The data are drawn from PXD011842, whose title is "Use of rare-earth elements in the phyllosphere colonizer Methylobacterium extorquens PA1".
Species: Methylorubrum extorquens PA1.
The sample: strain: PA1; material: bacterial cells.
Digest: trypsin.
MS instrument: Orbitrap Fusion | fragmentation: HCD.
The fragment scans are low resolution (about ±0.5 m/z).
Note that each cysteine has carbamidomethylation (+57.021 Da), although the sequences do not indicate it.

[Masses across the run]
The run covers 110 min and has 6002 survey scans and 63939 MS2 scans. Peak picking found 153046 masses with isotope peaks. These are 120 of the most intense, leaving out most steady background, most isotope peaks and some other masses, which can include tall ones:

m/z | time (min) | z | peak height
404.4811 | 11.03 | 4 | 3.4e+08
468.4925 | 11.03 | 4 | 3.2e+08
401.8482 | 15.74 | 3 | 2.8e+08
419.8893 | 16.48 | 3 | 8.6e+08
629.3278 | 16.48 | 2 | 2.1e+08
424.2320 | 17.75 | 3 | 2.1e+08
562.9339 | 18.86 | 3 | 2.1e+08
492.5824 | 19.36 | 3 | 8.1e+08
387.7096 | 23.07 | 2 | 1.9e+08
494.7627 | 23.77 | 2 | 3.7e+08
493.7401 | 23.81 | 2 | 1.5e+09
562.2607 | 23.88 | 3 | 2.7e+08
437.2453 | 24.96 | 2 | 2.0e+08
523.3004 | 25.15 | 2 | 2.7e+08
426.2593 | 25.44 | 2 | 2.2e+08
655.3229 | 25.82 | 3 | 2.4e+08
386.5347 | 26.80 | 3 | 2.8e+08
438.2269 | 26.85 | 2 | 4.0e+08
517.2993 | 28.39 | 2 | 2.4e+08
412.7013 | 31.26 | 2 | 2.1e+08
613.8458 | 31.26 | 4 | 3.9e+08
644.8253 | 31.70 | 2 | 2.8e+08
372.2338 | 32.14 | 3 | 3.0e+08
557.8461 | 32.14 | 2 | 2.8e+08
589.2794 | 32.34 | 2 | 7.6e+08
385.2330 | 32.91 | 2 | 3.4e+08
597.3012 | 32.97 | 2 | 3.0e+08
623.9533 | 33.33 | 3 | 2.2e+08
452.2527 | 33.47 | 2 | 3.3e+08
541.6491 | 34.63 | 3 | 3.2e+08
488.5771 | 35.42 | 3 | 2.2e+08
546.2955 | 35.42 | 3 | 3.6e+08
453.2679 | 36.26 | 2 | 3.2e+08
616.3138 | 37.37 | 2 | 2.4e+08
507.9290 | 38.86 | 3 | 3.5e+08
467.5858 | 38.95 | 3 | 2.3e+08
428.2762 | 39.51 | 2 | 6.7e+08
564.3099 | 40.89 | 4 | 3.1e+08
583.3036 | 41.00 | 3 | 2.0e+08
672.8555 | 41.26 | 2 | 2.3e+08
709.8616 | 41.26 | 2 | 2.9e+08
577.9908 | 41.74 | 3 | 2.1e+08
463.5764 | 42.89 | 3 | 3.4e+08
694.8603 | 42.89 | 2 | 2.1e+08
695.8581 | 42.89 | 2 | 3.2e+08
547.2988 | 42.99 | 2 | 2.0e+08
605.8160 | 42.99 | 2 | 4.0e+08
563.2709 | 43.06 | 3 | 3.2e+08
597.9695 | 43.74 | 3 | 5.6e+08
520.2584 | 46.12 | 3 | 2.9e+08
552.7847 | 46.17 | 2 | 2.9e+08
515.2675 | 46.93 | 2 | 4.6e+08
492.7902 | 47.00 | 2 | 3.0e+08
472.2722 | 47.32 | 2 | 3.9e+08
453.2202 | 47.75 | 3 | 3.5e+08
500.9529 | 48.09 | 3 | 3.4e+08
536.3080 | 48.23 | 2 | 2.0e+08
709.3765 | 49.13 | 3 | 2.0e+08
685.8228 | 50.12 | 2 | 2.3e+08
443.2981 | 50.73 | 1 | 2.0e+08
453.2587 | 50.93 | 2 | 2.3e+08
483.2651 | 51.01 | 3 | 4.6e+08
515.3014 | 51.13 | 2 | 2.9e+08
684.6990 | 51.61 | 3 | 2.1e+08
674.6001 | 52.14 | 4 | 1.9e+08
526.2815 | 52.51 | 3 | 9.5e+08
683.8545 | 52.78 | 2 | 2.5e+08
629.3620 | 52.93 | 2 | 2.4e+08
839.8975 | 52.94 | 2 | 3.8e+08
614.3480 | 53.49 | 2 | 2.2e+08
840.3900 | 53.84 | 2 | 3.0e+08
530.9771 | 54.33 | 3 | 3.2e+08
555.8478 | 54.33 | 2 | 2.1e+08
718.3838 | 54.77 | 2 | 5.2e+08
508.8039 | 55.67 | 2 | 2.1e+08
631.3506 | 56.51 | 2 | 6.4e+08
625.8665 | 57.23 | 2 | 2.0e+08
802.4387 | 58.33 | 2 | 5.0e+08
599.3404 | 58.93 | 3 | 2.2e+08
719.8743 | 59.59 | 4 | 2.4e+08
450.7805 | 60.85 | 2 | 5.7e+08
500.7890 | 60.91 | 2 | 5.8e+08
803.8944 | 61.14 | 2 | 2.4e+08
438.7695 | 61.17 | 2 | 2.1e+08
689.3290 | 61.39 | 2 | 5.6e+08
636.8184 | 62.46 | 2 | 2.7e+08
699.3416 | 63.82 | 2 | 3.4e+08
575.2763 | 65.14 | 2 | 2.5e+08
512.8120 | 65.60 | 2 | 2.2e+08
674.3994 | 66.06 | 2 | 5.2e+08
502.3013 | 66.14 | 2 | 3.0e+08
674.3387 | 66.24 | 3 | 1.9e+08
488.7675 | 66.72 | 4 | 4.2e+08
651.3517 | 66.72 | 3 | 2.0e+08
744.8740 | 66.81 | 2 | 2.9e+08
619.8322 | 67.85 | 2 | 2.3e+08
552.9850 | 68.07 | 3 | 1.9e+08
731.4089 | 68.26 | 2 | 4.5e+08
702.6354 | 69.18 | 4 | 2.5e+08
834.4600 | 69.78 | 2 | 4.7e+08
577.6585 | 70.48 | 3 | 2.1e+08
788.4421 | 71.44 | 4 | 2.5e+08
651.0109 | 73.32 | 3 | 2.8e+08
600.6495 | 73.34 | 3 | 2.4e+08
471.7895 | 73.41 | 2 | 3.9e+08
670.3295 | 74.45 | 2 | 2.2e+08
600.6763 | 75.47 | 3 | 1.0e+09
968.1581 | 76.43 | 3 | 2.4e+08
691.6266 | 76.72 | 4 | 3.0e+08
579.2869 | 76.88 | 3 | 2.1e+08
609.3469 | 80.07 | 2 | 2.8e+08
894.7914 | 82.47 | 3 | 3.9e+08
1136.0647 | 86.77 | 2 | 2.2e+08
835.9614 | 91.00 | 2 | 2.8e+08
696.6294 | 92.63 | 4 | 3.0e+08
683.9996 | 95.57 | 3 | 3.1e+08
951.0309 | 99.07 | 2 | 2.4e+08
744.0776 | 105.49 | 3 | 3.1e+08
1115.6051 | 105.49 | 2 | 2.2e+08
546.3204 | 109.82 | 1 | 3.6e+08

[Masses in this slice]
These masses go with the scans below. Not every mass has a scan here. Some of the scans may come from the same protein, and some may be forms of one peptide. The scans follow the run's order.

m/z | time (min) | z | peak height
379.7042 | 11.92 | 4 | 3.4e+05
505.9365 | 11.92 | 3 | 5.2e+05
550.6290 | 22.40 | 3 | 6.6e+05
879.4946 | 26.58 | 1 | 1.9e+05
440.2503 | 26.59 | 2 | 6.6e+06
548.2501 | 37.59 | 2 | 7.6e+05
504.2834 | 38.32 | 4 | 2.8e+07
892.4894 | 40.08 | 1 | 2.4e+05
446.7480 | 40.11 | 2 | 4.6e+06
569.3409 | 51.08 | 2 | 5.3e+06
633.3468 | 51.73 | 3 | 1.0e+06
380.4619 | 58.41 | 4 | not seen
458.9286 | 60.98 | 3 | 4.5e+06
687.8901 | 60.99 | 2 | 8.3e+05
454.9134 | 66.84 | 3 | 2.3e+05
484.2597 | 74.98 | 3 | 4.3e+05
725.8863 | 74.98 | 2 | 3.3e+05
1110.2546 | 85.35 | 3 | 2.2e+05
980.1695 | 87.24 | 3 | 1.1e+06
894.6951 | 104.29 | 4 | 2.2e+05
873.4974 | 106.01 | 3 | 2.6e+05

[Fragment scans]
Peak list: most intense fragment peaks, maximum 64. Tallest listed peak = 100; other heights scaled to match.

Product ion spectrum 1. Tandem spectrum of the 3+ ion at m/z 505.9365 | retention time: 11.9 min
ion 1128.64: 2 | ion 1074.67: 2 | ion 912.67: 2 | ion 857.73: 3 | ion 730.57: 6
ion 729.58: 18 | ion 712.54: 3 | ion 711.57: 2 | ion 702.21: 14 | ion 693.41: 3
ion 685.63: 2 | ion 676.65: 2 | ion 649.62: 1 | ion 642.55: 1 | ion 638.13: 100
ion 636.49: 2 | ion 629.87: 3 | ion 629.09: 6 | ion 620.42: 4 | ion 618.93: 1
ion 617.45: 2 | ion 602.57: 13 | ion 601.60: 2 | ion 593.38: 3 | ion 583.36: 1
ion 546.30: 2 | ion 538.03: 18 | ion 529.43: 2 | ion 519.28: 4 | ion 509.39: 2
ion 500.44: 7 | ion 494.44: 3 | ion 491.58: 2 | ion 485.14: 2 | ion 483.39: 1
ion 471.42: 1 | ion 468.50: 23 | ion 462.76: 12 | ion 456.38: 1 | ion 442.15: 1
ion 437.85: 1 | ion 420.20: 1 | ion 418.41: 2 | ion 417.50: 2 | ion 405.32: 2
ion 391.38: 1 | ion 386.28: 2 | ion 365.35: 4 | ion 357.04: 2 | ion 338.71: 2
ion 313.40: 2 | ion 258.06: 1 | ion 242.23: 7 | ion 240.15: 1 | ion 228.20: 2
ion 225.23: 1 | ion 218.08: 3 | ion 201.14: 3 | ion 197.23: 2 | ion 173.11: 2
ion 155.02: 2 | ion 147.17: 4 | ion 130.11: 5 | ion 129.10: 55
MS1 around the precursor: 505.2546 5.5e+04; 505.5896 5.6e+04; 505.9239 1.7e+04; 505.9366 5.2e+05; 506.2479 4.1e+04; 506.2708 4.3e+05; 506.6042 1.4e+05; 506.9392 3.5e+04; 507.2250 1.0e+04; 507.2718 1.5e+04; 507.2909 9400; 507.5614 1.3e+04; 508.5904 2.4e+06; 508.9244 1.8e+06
First choice: LKAEGCQPIRSEK
Posterior probability: 0.99
Could also be: none in contention
Source protein: Putative resolvase (TK0001_4780, A0A2N9AVJ9, Methylorubrum extorquens)
Ions assigned: 147.17 is y1+, 519.28 is y4+, 729.58 is y6+, 365.35 is y6++, 857.73 is y7+, 538.03 is y9++, 602.57 is y10++, 638.13 is y11++, 702.21 is y12++, 468.50 is y12+++, 242.23 is b2+, 313.40 is b3+, 685.63 is b12++, 129.10 is y1-H2O+, 712.54 is y6-NH3+, 593.38 is y10-H2O++, 730.57 is y6+ M+1

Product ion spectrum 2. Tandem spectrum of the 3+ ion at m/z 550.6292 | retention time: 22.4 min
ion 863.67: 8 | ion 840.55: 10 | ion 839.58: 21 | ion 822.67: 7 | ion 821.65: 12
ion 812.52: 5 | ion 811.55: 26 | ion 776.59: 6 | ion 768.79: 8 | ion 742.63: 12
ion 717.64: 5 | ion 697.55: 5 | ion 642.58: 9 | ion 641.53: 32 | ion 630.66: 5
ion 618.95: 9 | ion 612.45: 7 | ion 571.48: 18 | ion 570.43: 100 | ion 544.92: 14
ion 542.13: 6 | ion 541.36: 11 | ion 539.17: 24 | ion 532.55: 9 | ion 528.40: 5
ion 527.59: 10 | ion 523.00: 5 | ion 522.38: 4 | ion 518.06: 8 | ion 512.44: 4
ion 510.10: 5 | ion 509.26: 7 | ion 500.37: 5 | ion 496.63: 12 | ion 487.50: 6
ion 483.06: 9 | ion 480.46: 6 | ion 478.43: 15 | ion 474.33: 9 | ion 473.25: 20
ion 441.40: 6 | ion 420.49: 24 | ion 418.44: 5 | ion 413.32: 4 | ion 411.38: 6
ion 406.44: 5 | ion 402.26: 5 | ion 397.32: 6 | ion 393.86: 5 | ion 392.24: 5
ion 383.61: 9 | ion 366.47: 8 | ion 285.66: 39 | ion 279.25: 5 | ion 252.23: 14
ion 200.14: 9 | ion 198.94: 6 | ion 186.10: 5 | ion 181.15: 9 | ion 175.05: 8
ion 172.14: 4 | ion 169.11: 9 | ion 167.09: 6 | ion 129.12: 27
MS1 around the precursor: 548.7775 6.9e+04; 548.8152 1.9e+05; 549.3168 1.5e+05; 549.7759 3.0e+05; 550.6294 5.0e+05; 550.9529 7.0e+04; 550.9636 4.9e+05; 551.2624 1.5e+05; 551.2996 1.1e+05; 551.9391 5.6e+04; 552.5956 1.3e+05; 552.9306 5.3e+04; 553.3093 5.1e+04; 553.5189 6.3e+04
First choice: KAPAGSQGNPTAPALNR
Posterior probability: 0.99
Could also be: none in contention
Source protein: Uncharacterized protein (TK0001_5422, A0A2N9AXG8, Methylorubrum extorquens)
Ions assigned: 175.05 is y1+, 402.26 is y3+, 473.25 is y4+, 570.43 is y5+, 285.66 is y5++, 641.53 is y6+, 742.63 is y7+, 839.58 is y8+, 420.49 is y8++, 200.14 is b2+, 512.44 is b6+, 697.55 is b8+, 811.55 is b9+, 406.44 is b9++, 279.25 is b3-H2O+, 172.14 is a2+, 544.92 is precursor-H2O+++, 474.33 is y4+ M+1, 571.48 is y5+ M+1, 642.58 is y6+ M+1, 812.52 is b9+ M+1, 840.55 is y8+ M+1

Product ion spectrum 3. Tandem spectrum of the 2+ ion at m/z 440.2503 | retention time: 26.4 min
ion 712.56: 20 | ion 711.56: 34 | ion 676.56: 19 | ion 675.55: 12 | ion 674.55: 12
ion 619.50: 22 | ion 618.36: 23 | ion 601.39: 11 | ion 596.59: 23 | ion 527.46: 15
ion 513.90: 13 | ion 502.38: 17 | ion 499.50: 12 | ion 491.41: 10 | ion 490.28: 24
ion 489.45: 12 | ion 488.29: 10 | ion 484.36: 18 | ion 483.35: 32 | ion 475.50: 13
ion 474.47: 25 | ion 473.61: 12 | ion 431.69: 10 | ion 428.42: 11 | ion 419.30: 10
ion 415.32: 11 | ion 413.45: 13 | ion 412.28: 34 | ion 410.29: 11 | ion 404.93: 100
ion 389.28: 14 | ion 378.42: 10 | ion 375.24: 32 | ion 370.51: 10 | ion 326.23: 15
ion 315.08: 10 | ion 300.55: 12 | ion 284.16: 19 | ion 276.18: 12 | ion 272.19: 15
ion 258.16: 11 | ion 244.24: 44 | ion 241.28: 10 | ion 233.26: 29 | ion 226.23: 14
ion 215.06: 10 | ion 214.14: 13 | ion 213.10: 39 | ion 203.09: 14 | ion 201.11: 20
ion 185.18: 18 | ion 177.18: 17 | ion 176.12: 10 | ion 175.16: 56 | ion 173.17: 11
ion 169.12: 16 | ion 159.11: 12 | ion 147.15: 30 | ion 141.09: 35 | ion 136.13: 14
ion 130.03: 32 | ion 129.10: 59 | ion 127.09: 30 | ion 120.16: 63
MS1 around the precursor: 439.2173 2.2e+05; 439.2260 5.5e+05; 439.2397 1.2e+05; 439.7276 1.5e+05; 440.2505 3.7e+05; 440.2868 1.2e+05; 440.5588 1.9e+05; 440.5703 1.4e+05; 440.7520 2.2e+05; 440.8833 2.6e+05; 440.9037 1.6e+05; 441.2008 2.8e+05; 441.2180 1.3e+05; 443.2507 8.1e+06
First choice: APDIAPAPK
Posterior probability: 0.99
Could also be: none in contention
Source protein: NADH-quinone oxidoreductase subunit B (nuoB, A9W1N2, Methylorubrum extorquens)
Ions assigned: 147.15 is y1+, 244.24 is y2+, 412.28 is y4+, 483.35 is y5+, 711.56 is y7+, 404.93 is y8++, 169.12 is b2+, 284.16 is b3+, 129.10 is y1-H2O+, 226.23 is y2-H2O+, 618.36 is b7-H2O+, 141.09 is a2+, 413.45 is y4+ M+1, 712.56 is y7+ M+1

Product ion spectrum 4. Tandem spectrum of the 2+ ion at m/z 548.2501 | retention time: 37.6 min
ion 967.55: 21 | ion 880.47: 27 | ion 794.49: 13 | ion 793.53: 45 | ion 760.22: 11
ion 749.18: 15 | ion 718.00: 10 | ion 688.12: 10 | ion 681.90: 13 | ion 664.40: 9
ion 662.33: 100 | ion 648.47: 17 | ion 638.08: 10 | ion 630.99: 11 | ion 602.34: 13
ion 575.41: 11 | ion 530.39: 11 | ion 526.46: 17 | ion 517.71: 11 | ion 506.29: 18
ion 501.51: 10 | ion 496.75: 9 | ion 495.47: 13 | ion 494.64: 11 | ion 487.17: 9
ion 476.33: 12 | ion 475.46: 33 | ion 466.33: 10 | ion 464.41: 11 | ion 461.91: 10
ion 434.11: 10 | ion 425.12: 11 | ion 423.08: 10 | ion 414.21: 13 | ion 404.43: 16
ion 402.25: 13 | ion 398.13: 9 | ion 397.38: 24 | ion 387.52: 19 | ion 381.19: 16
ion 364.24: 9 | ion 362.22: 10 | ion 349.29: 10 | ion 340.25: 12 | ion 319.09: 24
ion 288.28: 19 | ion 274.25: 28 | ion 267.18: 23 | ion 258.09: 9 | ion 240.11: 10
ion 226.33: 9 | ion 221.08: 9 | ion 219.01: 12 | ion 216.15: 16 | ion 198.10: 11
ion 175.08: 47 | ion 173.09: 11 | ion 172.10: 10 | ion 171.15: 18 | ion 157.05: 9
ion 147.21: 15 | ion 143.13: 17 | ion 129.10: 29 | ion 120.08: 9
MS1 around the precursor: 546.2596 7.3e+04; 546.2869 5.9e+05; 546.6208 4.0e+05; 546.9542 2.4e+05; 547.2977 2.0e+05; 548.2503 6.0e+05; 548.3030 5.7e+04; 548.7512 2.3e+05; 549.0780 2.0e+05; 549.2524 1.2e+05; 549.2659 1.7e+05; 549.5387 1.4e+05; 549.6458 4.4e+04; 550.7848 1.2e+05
First choice: GASSMDCLVR
Posterior probability: 0.99
Could also be: none in contention
Source protein: Pilus assembly protein PilZ (BK022_20205, A0A1S1P2K0, Methylorubrum extorquens)
Ions assigned: 175.08 is y1+, 274.25 is y2+, 387.52 is y3+, 662.33 is y5+, 793.53 is y6+, 397.38 is y6++, 880.47 is y7+, 967.55 is y8+, 129.10 is b2+, 216.15 is b3+, 434.11 is b5+, 475.46 is y8-H2O++, 198.10 is b3-H2O+, 794.49 is y6+ M+1

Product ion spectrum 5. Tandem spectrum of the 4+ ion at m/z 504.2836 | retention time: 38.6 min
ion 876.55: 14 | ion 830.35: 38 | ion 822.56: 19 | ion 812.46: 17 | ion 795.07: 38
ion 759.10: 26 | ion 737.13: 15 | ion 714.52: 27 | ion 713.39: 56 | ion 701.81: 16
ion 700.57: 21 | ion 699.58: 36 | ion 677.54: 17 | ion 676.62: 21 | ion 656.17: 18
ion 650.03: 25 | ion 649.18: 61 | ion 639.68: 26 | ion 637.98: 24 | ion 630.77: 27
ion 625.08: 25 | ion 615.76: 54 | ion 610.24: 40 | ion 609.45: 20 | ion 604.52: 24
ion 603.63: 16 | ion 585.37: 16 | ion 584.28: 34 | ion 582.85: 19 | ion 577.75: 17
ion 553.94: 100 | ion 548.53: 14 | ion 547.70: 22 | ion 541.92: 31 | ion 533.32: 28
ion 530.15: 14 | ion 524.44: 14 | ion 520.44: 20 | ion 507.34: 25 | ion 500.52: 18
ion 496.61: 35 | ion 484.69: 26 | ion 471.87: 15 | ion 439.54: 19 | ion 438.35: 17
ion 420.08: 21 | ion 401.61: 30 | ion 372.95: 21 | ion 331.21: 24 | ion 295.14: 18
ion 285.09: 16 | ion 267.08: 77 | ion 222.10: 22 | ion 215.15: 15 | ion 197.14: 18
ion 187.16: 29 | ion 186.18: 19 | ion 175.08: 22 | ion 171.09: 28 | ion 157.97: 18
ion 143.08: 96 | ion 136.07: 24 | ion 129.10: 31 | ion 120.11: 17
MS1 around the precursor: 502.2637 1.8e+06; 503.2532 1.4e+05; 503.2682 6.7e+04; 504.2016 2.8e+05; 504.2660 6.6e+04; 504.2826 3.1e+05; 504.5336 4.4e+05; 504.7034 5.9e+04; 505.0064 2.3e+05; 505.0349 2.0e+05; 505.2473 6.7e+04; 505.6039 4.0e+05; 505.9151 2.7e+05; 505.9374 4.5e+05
First choice: no reliable match

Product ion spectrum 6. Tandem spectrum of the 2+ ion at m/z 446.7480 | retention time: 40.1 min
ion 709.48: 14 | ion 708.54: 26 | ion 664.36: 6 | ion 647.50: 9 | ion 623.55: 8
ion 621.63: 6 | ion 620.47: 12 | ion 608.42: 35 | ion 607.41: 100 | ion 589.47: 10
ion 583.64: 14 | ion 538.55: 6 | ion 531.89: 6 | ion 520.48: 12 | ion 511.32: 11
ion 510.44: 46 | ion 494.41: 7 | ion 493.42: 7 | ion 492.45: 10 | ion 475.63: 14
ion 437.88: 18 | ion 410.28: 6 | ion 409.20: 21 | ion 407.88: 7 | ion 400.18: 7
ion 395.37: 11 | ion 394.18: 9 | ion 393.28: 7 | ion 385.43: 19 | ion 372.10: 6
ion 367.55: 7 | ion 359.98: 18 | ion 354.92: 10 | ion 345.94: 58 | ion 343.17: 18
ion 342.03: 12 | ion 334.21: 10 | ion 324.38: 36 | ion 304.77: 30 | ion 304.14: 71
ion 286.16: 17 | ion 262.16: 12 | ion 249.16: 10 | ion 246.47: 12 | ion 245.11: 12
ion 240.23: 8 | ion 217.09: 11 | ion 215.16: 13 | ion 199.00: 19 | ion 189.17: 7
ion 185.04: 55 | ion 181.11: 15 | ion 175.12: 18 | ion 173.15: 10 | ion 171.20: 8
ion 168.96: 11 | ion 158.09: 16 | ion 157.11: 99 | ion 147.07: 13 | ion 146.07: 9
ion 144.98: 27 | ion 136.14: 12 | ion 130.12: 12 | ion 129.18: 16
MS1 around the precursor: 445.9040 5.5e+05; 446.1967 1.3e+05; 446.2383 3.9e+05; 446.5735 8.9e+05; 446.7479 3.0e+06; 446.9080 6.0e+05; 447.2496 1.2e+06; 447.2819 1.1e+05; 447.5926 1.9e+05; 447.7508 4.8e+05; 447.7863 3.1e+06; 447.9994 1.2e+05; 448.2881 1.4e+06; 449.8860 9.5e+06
First choice: ALTPTFSR
Posterior probability: 0.99
Could also be: none in contention
Source protein: NADH-quinone oxidoreductase subunit B (nuoB, A9W1N2, Methylorubrum extorquens)
Ions assigned: 175.12 is y1+, 262.16 is y2+, 409.20 is y3+, 510.44 is y4+, 607.41 is y5+, 304.14 is y5++, 708.54 is y6+, 354.92 is y6++, 185.04 is b2+, 286.16 is b3+, 245.11 is y2-NH3+, 157.11 is a2+ or y1-H2O+, 437.88 is precursor-H2O++, 410.28 is y3+ M+1, 511.32 is y4+ M+1, 608.42 is y5+ M+1, 709.48 is y6+ M+1

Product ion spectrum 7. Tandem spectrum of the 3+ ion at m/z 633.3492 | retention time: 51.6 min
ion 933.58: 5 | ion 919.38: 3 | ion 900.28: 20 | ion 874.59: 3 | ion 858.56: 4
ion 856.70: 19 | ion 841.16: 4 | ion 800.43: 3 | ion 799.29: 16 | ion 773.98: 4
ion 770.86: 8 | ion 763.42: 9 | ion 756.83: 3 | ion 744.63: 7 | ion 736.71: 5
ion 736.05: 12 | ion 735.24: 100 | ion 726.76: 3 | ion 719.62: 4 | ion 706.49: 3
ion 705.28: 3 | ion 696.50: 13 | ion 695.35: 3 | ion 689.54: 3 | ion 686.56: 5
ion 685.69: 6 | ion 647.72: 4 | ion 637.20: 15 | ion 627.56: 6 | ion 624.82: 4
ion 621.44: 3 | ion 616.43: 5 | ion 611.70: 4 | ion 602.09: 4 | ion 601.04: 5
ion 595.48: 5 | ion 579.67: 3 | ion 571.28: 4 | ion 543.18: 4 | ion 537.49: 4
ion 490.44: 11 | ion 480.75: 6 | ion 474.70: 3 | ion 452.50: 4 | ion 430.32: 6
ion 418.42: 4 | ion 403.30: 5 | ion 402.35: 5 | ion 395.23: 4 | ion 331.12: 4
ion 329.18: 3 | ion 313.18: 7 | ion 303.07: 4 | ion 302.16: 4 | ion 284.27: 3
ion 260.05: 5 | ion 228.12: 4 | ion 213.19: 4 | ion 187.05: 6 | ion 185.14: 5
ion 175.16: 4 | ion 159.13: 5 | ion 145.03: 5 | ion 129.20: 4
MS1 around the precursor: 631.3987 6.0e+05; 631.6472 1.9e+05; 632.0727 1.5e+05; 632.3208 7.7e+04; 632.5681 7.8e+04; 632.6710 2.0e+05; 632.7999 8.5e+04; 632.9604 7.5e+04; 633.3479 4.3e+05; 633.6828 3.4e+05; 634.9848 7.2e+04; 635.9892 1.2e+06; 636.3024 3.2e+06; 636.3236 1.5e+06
First choice: VSDGAPVGGQRPAATVLFR
Posterior probability: 0.99
Could also be: none in contention
Source protein: Protein-glutamate methylesterase/protein-glutamine glutaminase (cheB, A0AAX3WBL9, Methylorubrum extorquens)
Ions assigned: 175.16 is y1+, 706.49 is y6+, 874.59 is y8+, 637.20 is y12++, 735.24 is y14++, 490.44 is y14+++, 770.86 is y15++, 799.29 is y16++, 856.70 is y17++, 900.28 is y18++, 187.05 is b2+, 302.16 is b3+, 430.32 is b5+, 159.13 is a2+

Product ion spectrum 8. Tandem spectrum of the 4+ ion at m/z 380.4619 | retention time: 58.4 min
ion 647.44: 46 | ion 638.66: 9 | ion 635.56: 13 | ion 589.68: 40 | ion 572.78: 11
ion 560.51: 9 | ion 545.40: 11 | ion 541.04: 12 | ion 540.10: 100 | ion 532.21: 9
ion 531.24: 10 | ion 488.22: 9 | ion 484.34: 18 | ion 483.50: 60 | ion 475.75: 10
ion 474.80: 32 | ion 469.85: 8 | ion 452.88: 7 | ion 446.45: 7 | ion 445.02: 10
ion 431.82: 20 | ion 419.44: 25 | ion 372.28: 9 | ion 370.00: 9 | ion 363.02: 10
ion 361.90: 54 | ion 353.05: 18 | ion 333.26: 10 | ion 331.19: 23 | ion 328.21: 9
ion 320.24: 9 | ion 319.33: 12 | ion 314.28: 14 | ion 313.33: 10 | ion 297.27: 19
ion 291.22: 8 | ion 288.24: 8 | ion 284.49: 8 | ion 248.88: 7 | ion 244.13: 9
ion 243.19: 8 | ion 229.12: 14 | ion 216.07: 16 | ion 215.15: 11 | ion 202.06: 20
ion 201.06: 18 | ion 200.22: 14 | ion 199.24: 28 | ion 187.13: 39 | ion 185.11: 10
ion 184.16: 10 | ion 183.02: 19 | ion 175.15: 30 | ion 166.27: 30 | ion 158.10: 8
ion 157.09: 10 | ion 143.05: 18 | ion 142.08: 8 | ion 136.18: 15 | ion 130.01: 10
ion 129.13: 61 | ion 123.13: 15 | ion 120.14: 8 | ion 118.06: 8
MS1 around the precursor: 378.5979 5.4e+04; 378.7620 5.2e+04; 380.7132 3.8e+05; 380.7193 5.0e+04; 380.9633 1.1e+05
First choice: LLDVIKDEFDRR
Posterior probability: 0.99
Could also be: none in contention
Source protein: MarR family transcriptional regulator (BK022_19590, A0A1S1P124, Methylorubrum extorquens)
Ions assigned: 175.15 is y1+, 331.19 is y2+, 446.45 is y3+, 361.90 is y5++, 419.44 is y6++, 483.50 is y7++, 540.10 is y8++, 589.68 is y9++, 199.24 is a2+, 314.28 is a3+ or y2-NH3+, 120.14 is imm F

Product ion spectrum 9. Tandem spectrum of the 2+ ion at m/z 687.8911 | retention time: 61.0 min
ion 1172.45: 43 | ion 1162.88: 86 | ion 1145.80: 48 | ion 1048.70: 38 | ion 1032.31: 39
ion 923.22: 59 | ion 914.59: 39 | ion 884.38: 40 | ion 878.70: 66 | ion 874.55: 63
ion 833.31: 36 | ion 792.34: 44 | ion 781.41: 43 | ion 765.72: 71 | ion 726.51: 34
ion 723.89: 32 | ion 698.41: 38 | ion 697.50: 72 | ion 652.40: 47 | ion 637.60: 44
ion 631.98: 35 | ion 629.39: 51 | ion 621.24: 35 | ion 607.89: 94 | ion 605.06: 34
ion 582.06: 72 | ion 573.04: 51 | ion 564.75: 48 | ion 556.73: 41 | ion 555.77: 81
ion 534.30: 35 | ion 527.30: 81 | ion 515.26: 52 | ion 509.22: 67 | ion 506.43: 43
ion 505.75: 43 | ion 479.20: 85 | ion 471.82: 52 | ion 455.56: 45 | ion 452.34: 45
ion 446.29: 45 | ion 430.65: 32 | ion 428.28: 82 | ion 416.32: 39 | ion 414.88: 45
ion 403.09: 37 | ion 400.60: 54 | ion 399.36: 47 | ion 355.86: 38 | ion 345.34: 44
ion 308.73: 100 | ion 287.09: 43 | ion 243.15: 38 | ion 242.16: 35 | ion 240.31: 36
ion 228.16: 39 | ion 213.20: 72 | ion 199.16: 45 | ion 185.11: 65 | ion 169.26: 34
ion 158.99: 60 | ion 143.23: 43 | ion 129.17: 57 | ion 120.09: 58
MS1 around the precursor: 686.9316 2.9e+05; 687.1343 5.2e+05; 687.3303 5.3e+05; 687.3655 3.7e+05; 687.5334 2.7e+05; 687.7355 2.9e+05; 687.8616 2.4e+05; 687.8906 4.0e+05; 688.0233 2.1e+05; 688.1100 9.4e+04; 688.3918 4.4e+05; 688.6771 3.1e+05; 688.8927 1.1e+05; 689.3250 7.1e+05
First choice: IVNGLLDEAFKR
Posterior probability: 0.85
Could also be: something unlisted (0.15)
Source protein: BolA-like protein (TK0001_2501, A0A2N9AP73, Methylorubrum extorquens)
Ions assigned: 765.72 is y6+, 878.70 is y7+, 1048.70 is y9+, 1162.88 is y10+, 582.06 is y10++, 213.20 is b2+, 120.09 is imm F

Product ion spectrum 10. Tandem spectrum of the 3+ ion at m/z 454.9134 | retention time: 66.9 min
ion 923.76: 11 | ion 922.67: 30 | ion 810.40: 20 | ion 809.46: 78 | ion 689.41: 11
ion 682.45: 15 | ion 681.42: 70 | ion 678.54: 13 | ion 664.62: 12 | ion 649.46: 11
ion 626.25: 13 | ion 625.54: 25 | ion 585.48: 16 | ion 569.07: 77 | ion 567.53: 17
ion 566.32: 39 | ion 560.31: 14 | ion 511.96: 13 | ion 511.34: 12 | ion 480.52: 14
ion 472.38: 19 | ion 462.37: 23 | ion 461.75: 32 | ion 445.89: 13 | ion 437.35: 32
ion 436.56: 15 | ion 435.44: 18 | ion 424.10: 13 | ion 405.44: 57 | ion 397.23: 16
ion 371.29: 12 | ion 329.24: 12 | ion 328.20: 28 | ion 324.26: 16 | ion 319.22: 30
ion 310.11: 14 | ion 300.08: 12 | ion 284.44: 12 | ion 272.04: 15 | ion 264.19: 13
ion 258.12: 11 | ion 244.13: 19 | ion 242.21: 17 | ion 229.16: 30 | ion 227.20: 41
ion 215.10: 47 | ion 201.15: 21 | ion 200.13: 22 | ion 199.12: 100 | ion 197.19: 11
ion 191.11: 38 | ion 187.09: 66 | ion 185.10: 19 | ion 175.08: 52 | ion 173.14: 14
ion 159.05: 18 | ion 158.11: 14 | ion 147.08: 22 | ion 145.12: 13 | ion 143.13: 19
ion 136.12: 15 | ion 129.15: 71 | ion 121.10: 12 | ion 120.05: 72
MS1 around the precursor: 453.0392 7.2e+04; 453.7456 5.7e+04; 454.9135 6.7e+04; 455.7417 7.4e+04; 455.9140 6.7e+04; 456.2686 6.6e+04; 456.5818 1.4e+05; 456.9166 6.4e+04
Against scan 8, the neutral mass is about 156.10 Da lighter. Shared peaks include scan 8's y1+. Moved by the same mass, divided by the ion's charge: scan 8's y7++ to 405.44 (y6++ here), y8++ to 461.75 (y7++ here), y9++ to 511.34 (y8++ here).
First choice: LLDVIKDEFDR
Posterior probability: 0.99
Could also be: none in contention
Source protein: MarR family transcriptional regulator (BK022_19590, A0A1S1P124, Methylorubrum extorquens)
Ions assigned: 175.08 is y1+, 437.35 is y3+, 566.32 is y4+, 681.42 is y5+, 809.46 is y6+, 405.44 is y6++, 922.67 is y7+, 461.75 is y7++, 511.34 is y8++, 569.07 is y9++, 625.54 is y10++, 227.20 is b2+, 324.26 is b3-H2O+, 199.12 is a2+, 120.05 is imm F, 810.40 is y6+ M+1, 923.76 is y7+ M+1

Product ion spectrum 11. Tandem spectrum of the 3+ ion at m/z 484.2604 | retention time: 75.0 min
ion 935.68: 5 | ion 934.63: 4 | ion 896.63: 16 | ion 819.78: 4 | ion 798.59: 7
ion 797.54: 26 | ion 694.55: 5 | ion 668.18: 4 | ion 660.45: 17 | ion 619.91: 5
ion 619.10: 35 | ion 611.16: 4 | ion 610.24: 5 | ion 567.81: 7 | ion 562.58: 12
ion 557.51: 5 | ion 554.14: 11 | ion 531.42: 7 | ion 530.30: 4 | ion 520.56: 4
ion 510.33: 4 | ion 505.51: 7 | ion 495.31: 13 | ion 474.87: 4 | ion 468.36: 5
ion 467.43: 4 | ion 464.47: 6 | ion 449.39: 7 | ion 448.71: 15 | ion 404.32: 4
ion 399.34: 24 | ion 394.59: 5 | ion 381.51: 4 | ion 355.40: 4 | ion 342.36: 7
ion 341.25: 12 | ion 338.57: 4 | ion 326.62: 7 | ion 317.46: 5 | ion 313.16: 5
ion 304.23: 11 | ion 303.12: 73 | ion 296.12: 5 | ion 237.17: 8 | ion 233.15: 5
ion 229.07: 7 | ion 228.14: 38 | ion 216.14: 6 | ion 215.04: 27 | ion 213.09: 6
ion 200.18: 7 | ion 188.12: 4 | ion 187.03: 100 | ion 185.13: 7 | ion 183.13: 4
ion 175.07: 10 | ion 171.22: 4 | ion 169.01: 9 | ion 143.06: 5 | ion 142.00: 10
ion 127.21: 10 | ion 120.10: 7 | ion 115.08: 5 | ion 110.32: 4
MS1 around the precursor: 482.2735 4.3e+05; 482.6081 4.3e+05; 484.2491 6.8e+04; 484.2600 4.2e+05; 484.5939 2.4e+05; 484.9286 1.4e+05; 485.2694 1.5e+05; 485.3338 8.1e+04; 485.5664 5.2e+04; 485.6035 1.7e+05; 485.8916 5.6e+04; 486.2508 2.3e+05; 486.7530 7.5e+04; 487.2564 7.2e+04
First choice: DVLNIVHELDQR
Posterior probability: 0.85
Could also be: DVLNLVHELDQR (0.15)
These differ only by I and L, which have the same mass.
Source protein: Putative resolvase (TK0001_4780, A0A2N9AVJ9, Methylorubrum extorquens)
Ions assigned, assuming the first: 175.07 is y1+, 303.12 is y2+, 531.42 is y4+, 660.45 is y5+, 797.54 is y6+, 399.34 is y6++, 896.63 is y7+, 448.71 is y7++, 505.51 is y8++, 562.58 is y9++, 619.10 is y10++, 215.04 is b2+, 187.03 is a2+, 798.59 is y6+ M+1

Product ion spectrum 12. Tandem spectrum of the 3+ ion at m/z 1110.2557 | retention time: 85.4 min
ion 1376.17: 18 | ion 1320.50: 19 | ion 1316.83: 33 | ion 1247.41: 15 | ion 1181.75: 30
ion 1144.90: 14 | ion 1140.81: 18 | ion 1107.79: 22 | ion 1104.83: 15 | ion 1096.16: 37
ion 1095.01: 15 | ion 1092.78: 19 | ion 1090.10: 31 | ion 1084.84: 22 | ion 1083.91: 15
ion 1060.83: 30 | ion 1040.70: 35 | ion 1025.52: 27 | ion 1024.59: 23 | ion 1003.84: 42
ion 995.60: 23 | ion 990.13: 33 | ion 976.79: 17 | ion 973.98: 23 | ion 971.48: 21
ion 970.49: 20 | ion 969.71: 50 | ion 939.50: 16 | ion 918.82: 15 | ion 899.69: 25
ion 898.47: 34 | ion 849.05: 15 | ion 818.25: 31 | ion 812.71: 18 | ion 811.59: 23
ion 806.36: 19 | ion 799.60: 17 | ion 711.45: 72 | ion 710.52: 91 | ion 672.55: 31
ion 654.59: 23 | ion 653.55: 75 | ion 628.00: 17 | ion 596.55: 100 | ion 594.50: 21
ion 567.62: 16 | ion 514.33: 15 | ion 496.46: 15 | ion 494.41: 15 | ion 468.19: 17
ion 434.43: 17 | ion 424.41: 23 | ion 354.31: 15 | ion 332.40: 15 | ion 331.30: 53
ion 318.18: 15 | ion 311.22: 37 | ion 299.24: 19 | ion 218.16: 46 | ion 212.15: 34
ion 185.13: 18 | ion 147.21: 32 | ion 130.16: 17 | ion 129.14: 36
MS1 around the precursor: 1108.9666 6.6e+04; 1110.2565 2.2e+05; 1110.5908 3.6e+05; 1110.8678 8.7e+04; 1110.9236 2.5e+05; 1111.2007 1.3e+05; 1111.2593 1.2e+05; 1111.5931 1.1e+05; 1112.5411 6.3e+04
First choice: KTAPMPELGVPSESEAAPNVLAVAASTGGPPALAK
Posterior probability: 0.99
Could also be: none in contention
Source protein: Protein-glutamate methylesterase/protein-glutamine glutaminase (cheB, A0AAX3WBL9, Methylorubrum extorquens)
Ions assigned: 147.21 is y1+, 218.16 is y2+, 331.30 is y3+, 596.55 is y6+, 653.55 is y7+, 710.52 is y8+, 811.59 is y9+, 898.47 is y10+, 969.71 is y11+, 1040.70 is y12+, 1024.59 is b10+, 1003.84 is b20++, 129.14 is y1-H2O+, 212.15 is b2-H2O+, 654.59 is y7+ M+1

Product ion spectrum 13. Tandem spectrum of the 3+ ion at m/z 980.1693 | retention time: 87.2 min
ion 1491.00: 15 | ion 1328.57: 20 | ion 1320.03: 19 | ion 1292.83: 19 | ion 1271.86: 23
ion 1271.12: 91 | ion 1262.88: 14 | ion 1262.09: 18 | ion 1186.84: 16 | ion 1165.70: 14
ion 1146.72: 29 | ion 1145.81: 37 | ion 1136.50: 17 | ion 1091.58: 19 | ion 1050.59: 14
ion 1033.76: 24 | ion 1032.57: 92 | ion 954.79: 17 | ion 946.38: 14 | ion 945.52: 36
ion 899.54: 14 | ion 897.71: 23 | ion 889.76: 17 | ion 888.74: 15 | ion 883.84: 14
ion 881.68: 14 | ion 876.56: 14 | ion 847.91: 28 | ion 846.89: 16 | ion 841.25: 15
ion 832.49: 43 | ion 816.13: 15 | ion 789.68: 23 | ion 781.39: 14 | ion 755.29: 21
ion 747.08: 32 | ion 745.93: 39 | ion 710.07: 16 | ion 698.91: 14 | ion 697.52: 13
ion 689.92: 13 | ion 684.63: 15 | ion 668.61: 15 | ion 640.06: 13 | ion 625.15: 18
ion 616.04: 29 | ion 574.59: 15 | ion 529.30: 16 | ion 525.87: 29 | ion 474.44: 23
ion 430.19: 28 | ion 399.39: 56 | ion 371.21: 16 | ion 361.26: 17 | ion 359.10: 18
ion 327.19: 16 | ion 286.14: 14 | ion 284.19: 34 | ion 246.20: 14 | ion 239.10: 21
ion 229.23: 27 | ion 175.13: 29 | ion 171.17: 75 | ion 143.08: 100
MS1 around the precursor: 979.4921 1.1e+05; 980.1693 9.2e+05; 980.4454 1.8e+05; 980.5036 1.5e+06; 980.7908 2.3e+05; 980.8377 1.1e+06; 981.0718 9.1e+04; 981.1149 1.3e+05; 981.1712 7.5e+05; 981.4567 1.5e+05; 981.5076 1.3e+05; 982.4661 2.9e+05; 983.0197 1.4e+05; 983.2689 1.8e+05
First choice: GIIDPATGRPIGANDPTFLSINDELADR
Posterior probability: 0.99
Could also be: none in contention
Source protein: NADH-quinone oxidoreductase subunit B (nuoB, A9W1N2, Methylorubrum extorquens)
Ions assigned: 175.13 is y1+, 361.26 is y3+, 474.44 is y4+, 832.49 is y7+, 945.52 is y8+, 1032.57 is y9+, 1145.81 is y10+, 1292.83 is y11+, 1491.00 is y13+, 745.93 is y13++, 1136.50 is y21++, 1186.84 is y22++, 1271.12 is y24++, 1328.57 is y25++, 171.17 is b2+, 284.19 is b3+, 399.39 is b4+, 668.61 is b7+, 881.68 is b9+, 1091.58 is b11+, 897.71 is b18++, 888.74 is b18-H2O++, 143.08 is a2+, 697.52 is y12++ or a8+, 946.38 is y8+ M+1, 1033.76 is y9+ M+1, 1146.72 is y10+ M+1

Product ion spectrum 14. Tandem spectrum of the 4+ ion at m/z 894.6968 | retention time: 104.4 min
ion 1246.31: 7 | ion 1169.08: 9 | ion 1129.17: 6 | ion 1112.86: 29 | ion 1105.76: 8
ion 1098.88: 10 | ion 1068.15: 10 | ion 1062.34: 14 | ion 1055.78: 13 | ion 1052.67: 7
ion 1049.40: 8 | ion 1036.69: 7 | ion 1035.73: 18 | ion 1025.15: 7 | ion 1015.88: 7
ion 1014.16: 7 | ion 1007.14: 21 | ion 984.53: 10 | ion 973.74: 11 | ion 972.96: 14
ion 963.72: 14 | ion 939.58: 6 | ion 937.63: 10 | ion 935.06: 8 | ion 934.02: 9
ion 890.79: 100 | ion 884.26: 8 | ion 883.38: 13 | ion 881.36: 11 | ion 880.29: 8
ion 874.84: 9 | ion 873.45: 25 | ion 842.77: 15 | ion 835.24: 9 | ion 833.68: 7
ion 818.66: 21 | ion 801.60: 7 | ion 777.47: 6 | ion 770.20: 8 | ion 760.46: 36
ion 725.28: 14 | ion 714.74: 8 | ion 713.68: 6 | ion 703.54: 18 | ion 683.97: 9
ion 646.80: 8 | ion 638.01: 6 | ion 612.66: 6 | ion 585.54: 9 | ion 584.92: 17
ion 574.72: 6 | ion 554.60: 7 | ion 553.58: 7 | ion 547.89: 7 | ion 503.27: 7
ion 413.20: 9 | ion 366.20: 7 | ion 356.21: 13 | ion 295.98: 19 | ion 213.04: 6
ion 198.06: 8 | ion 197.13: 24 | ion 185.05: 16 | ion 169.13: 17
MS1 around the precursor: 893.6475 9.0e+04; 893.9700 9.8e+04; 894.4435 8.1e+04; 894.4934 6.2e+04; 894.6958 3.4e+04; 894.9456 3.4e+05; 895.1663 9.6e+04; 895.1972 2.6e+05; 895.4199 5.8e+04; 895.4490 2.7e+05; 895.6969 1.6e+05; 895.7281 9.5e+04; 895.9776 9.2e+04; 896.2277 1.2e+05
First choice: no reliable match

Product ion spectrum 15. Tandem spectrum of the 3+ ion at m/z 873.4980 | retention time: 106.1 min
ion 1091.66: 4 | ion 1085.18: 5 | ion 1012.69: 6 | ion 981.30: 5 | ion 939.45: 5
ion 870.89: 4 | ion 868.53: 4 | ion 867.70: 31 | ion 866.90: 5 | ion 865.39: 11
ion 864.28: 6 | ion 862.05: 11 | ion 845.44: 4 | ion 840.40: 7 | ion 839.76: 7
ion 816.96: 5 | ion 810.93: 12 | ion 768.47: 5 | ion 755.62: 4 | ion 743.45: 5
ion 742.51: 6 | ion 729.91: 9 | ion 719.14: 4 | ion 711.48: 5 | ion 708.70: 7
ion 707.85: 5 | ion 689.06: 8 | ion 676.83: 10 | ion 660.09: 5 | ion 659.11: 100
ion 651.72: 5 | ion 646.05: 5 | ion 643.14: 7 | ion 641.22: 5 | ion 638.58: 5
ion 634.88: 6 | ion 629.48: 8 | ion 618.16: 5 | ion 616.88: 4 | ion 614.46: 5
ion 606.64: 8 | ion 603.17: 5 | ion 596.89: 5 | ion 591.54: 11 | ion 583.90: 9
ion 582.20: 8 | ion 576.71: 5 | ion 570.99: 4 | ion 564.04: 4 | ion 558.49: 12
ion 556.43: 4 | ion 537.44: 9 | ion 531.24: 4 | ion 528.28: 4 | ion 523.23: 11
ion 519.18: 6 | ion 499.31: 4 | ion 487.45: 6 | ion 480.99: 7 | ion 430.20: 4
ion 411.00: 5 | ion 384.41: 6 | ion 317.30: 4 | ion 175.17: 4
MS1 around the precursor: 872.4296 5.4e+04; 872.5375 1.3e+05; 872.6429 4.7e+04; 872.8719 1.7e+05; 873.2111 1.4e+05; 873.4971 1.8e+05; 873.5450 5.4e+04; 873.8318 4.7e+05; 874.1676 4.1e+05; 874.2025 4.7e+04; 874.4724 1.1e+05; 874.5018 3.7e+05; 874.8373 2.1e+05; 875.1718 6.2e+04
First choice: RLGLVNDVVEAGGALAAAQALAAGIAAR
Posterior probability: 0.99
Could also be: none in contention
Source protein: Enoyl-CoA hydratase domain-containing protein 3, mitochondrial (BK022_16340, A0A1S1NYN3, Methylorubrum extorquens)
Ions assigned: 175.17 is y1+, 317.30 is y3+, 487.45 is y5+, 558.49 is y6+, 629.48 is y7+, 742.51 is y8+, 1012.69 is y11+, 583.90 is b11++, 676.83 is b14++

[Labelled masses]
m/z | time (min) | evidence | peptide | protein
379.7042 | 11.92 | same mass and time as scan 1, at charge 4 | LKAEGCQPIRSEK | Putative resolvase (A0A2N9AVJ9)
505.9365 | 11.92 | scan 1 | LKAEGCQPIRSEK | Putative resolvase (A0A2N9AVJ9)
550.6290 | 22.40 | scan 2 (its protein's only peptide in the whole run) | KAPAGSQGNPTAPALNR | Uncharacterized protein (A0A2N9AXG8) (rests on one peptide)
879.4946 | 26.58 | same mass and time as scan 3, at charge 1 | APDIAPAPK | nuoB
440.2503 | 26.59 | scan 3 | APDIAPAPK | nuoB
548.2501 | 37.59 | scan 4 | GASSMDCLVR | Pilus assembly protein PilZ (A0A1S1P2K0)
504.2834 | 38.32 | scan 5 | unknown | -
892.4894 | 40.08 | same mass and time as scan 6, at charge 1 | ALTPTFSR | nuoB
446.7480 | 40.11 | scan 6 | ALTPTFSR | nuoB
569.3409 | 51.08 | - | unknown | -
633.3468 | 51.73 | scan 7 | VSDGAPVGGQRPAATVLFR | cheB
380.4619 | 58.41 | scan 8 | LLDVIKDEFDRR | MarR family transcriptional regulator (A0A1S1P124)
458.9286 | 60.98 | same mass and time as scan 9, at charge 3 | IVNGLLDEAFKR | BolA-like protein (A0A2N9AP73)
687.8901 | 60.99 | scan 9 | IVNGLLDEAFKR | BolA-like protein (A0A2N9AP73)
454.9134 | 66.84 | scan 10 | LLDVIKDEFDR | MarR family transcriptional regulator (A0A1S1P124)
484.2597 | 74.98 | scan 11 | DVLNIVHELDQR | Putative resolvase (A0A2N9AVJ9)
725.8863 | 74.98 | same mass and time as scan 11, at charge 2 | DVLNIVHELDQR | Putative resolvase (A0A2N9AVJ9)
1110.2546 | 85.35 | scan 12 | KTAPMPELGVPSESEAAPNVLAVAASTGGPPALAK | cheB
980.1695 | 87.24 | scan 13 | GIIDPATGRPIGANDPTFLSINDELADR | nuoB
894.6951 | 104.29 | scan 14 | unknown | -
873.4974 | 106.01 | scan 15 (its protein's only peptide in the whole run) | RLGLVNDVVEAGGALAAAQALAAGIAAR | Enoyl-CoA hydratase domain-containing protein 3, mitochondrial (A0A1S1NYN3) (rests on one peptide)

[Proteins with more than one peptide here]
- Scans 1 and 11: 2 peptides of Putative resolvase (TK0001_4780, A0A2N9AVJ9, Methylorubrum extorquens). These scans cover residues 23-35 and 74-85 of its 187 residues.
- Scans 3, 6 and 13: 3 peptides of NADH-quinone oxidoreductase subunit B (nuoB, A9W1N2, Methylorubrum extorquens). These scans cover residues 2-46 of its 195 residues.
- Scans 7 and 12: 2 peptides of Protein-glutamate methylesterase/protein-glutamine glutaminase (cheB, A0AAX3WBL9, Methylorubrum extorquens). These scans cover residues 156-190 and 262-280 of its 361 residues.
- Scans 8 and 10: 2 peptides of MarR family transcriptional regulator (BK022_19590, A0A1S1P124, Methylorubrum extorquens). These scans cover residues 40-51 of its 172 residues.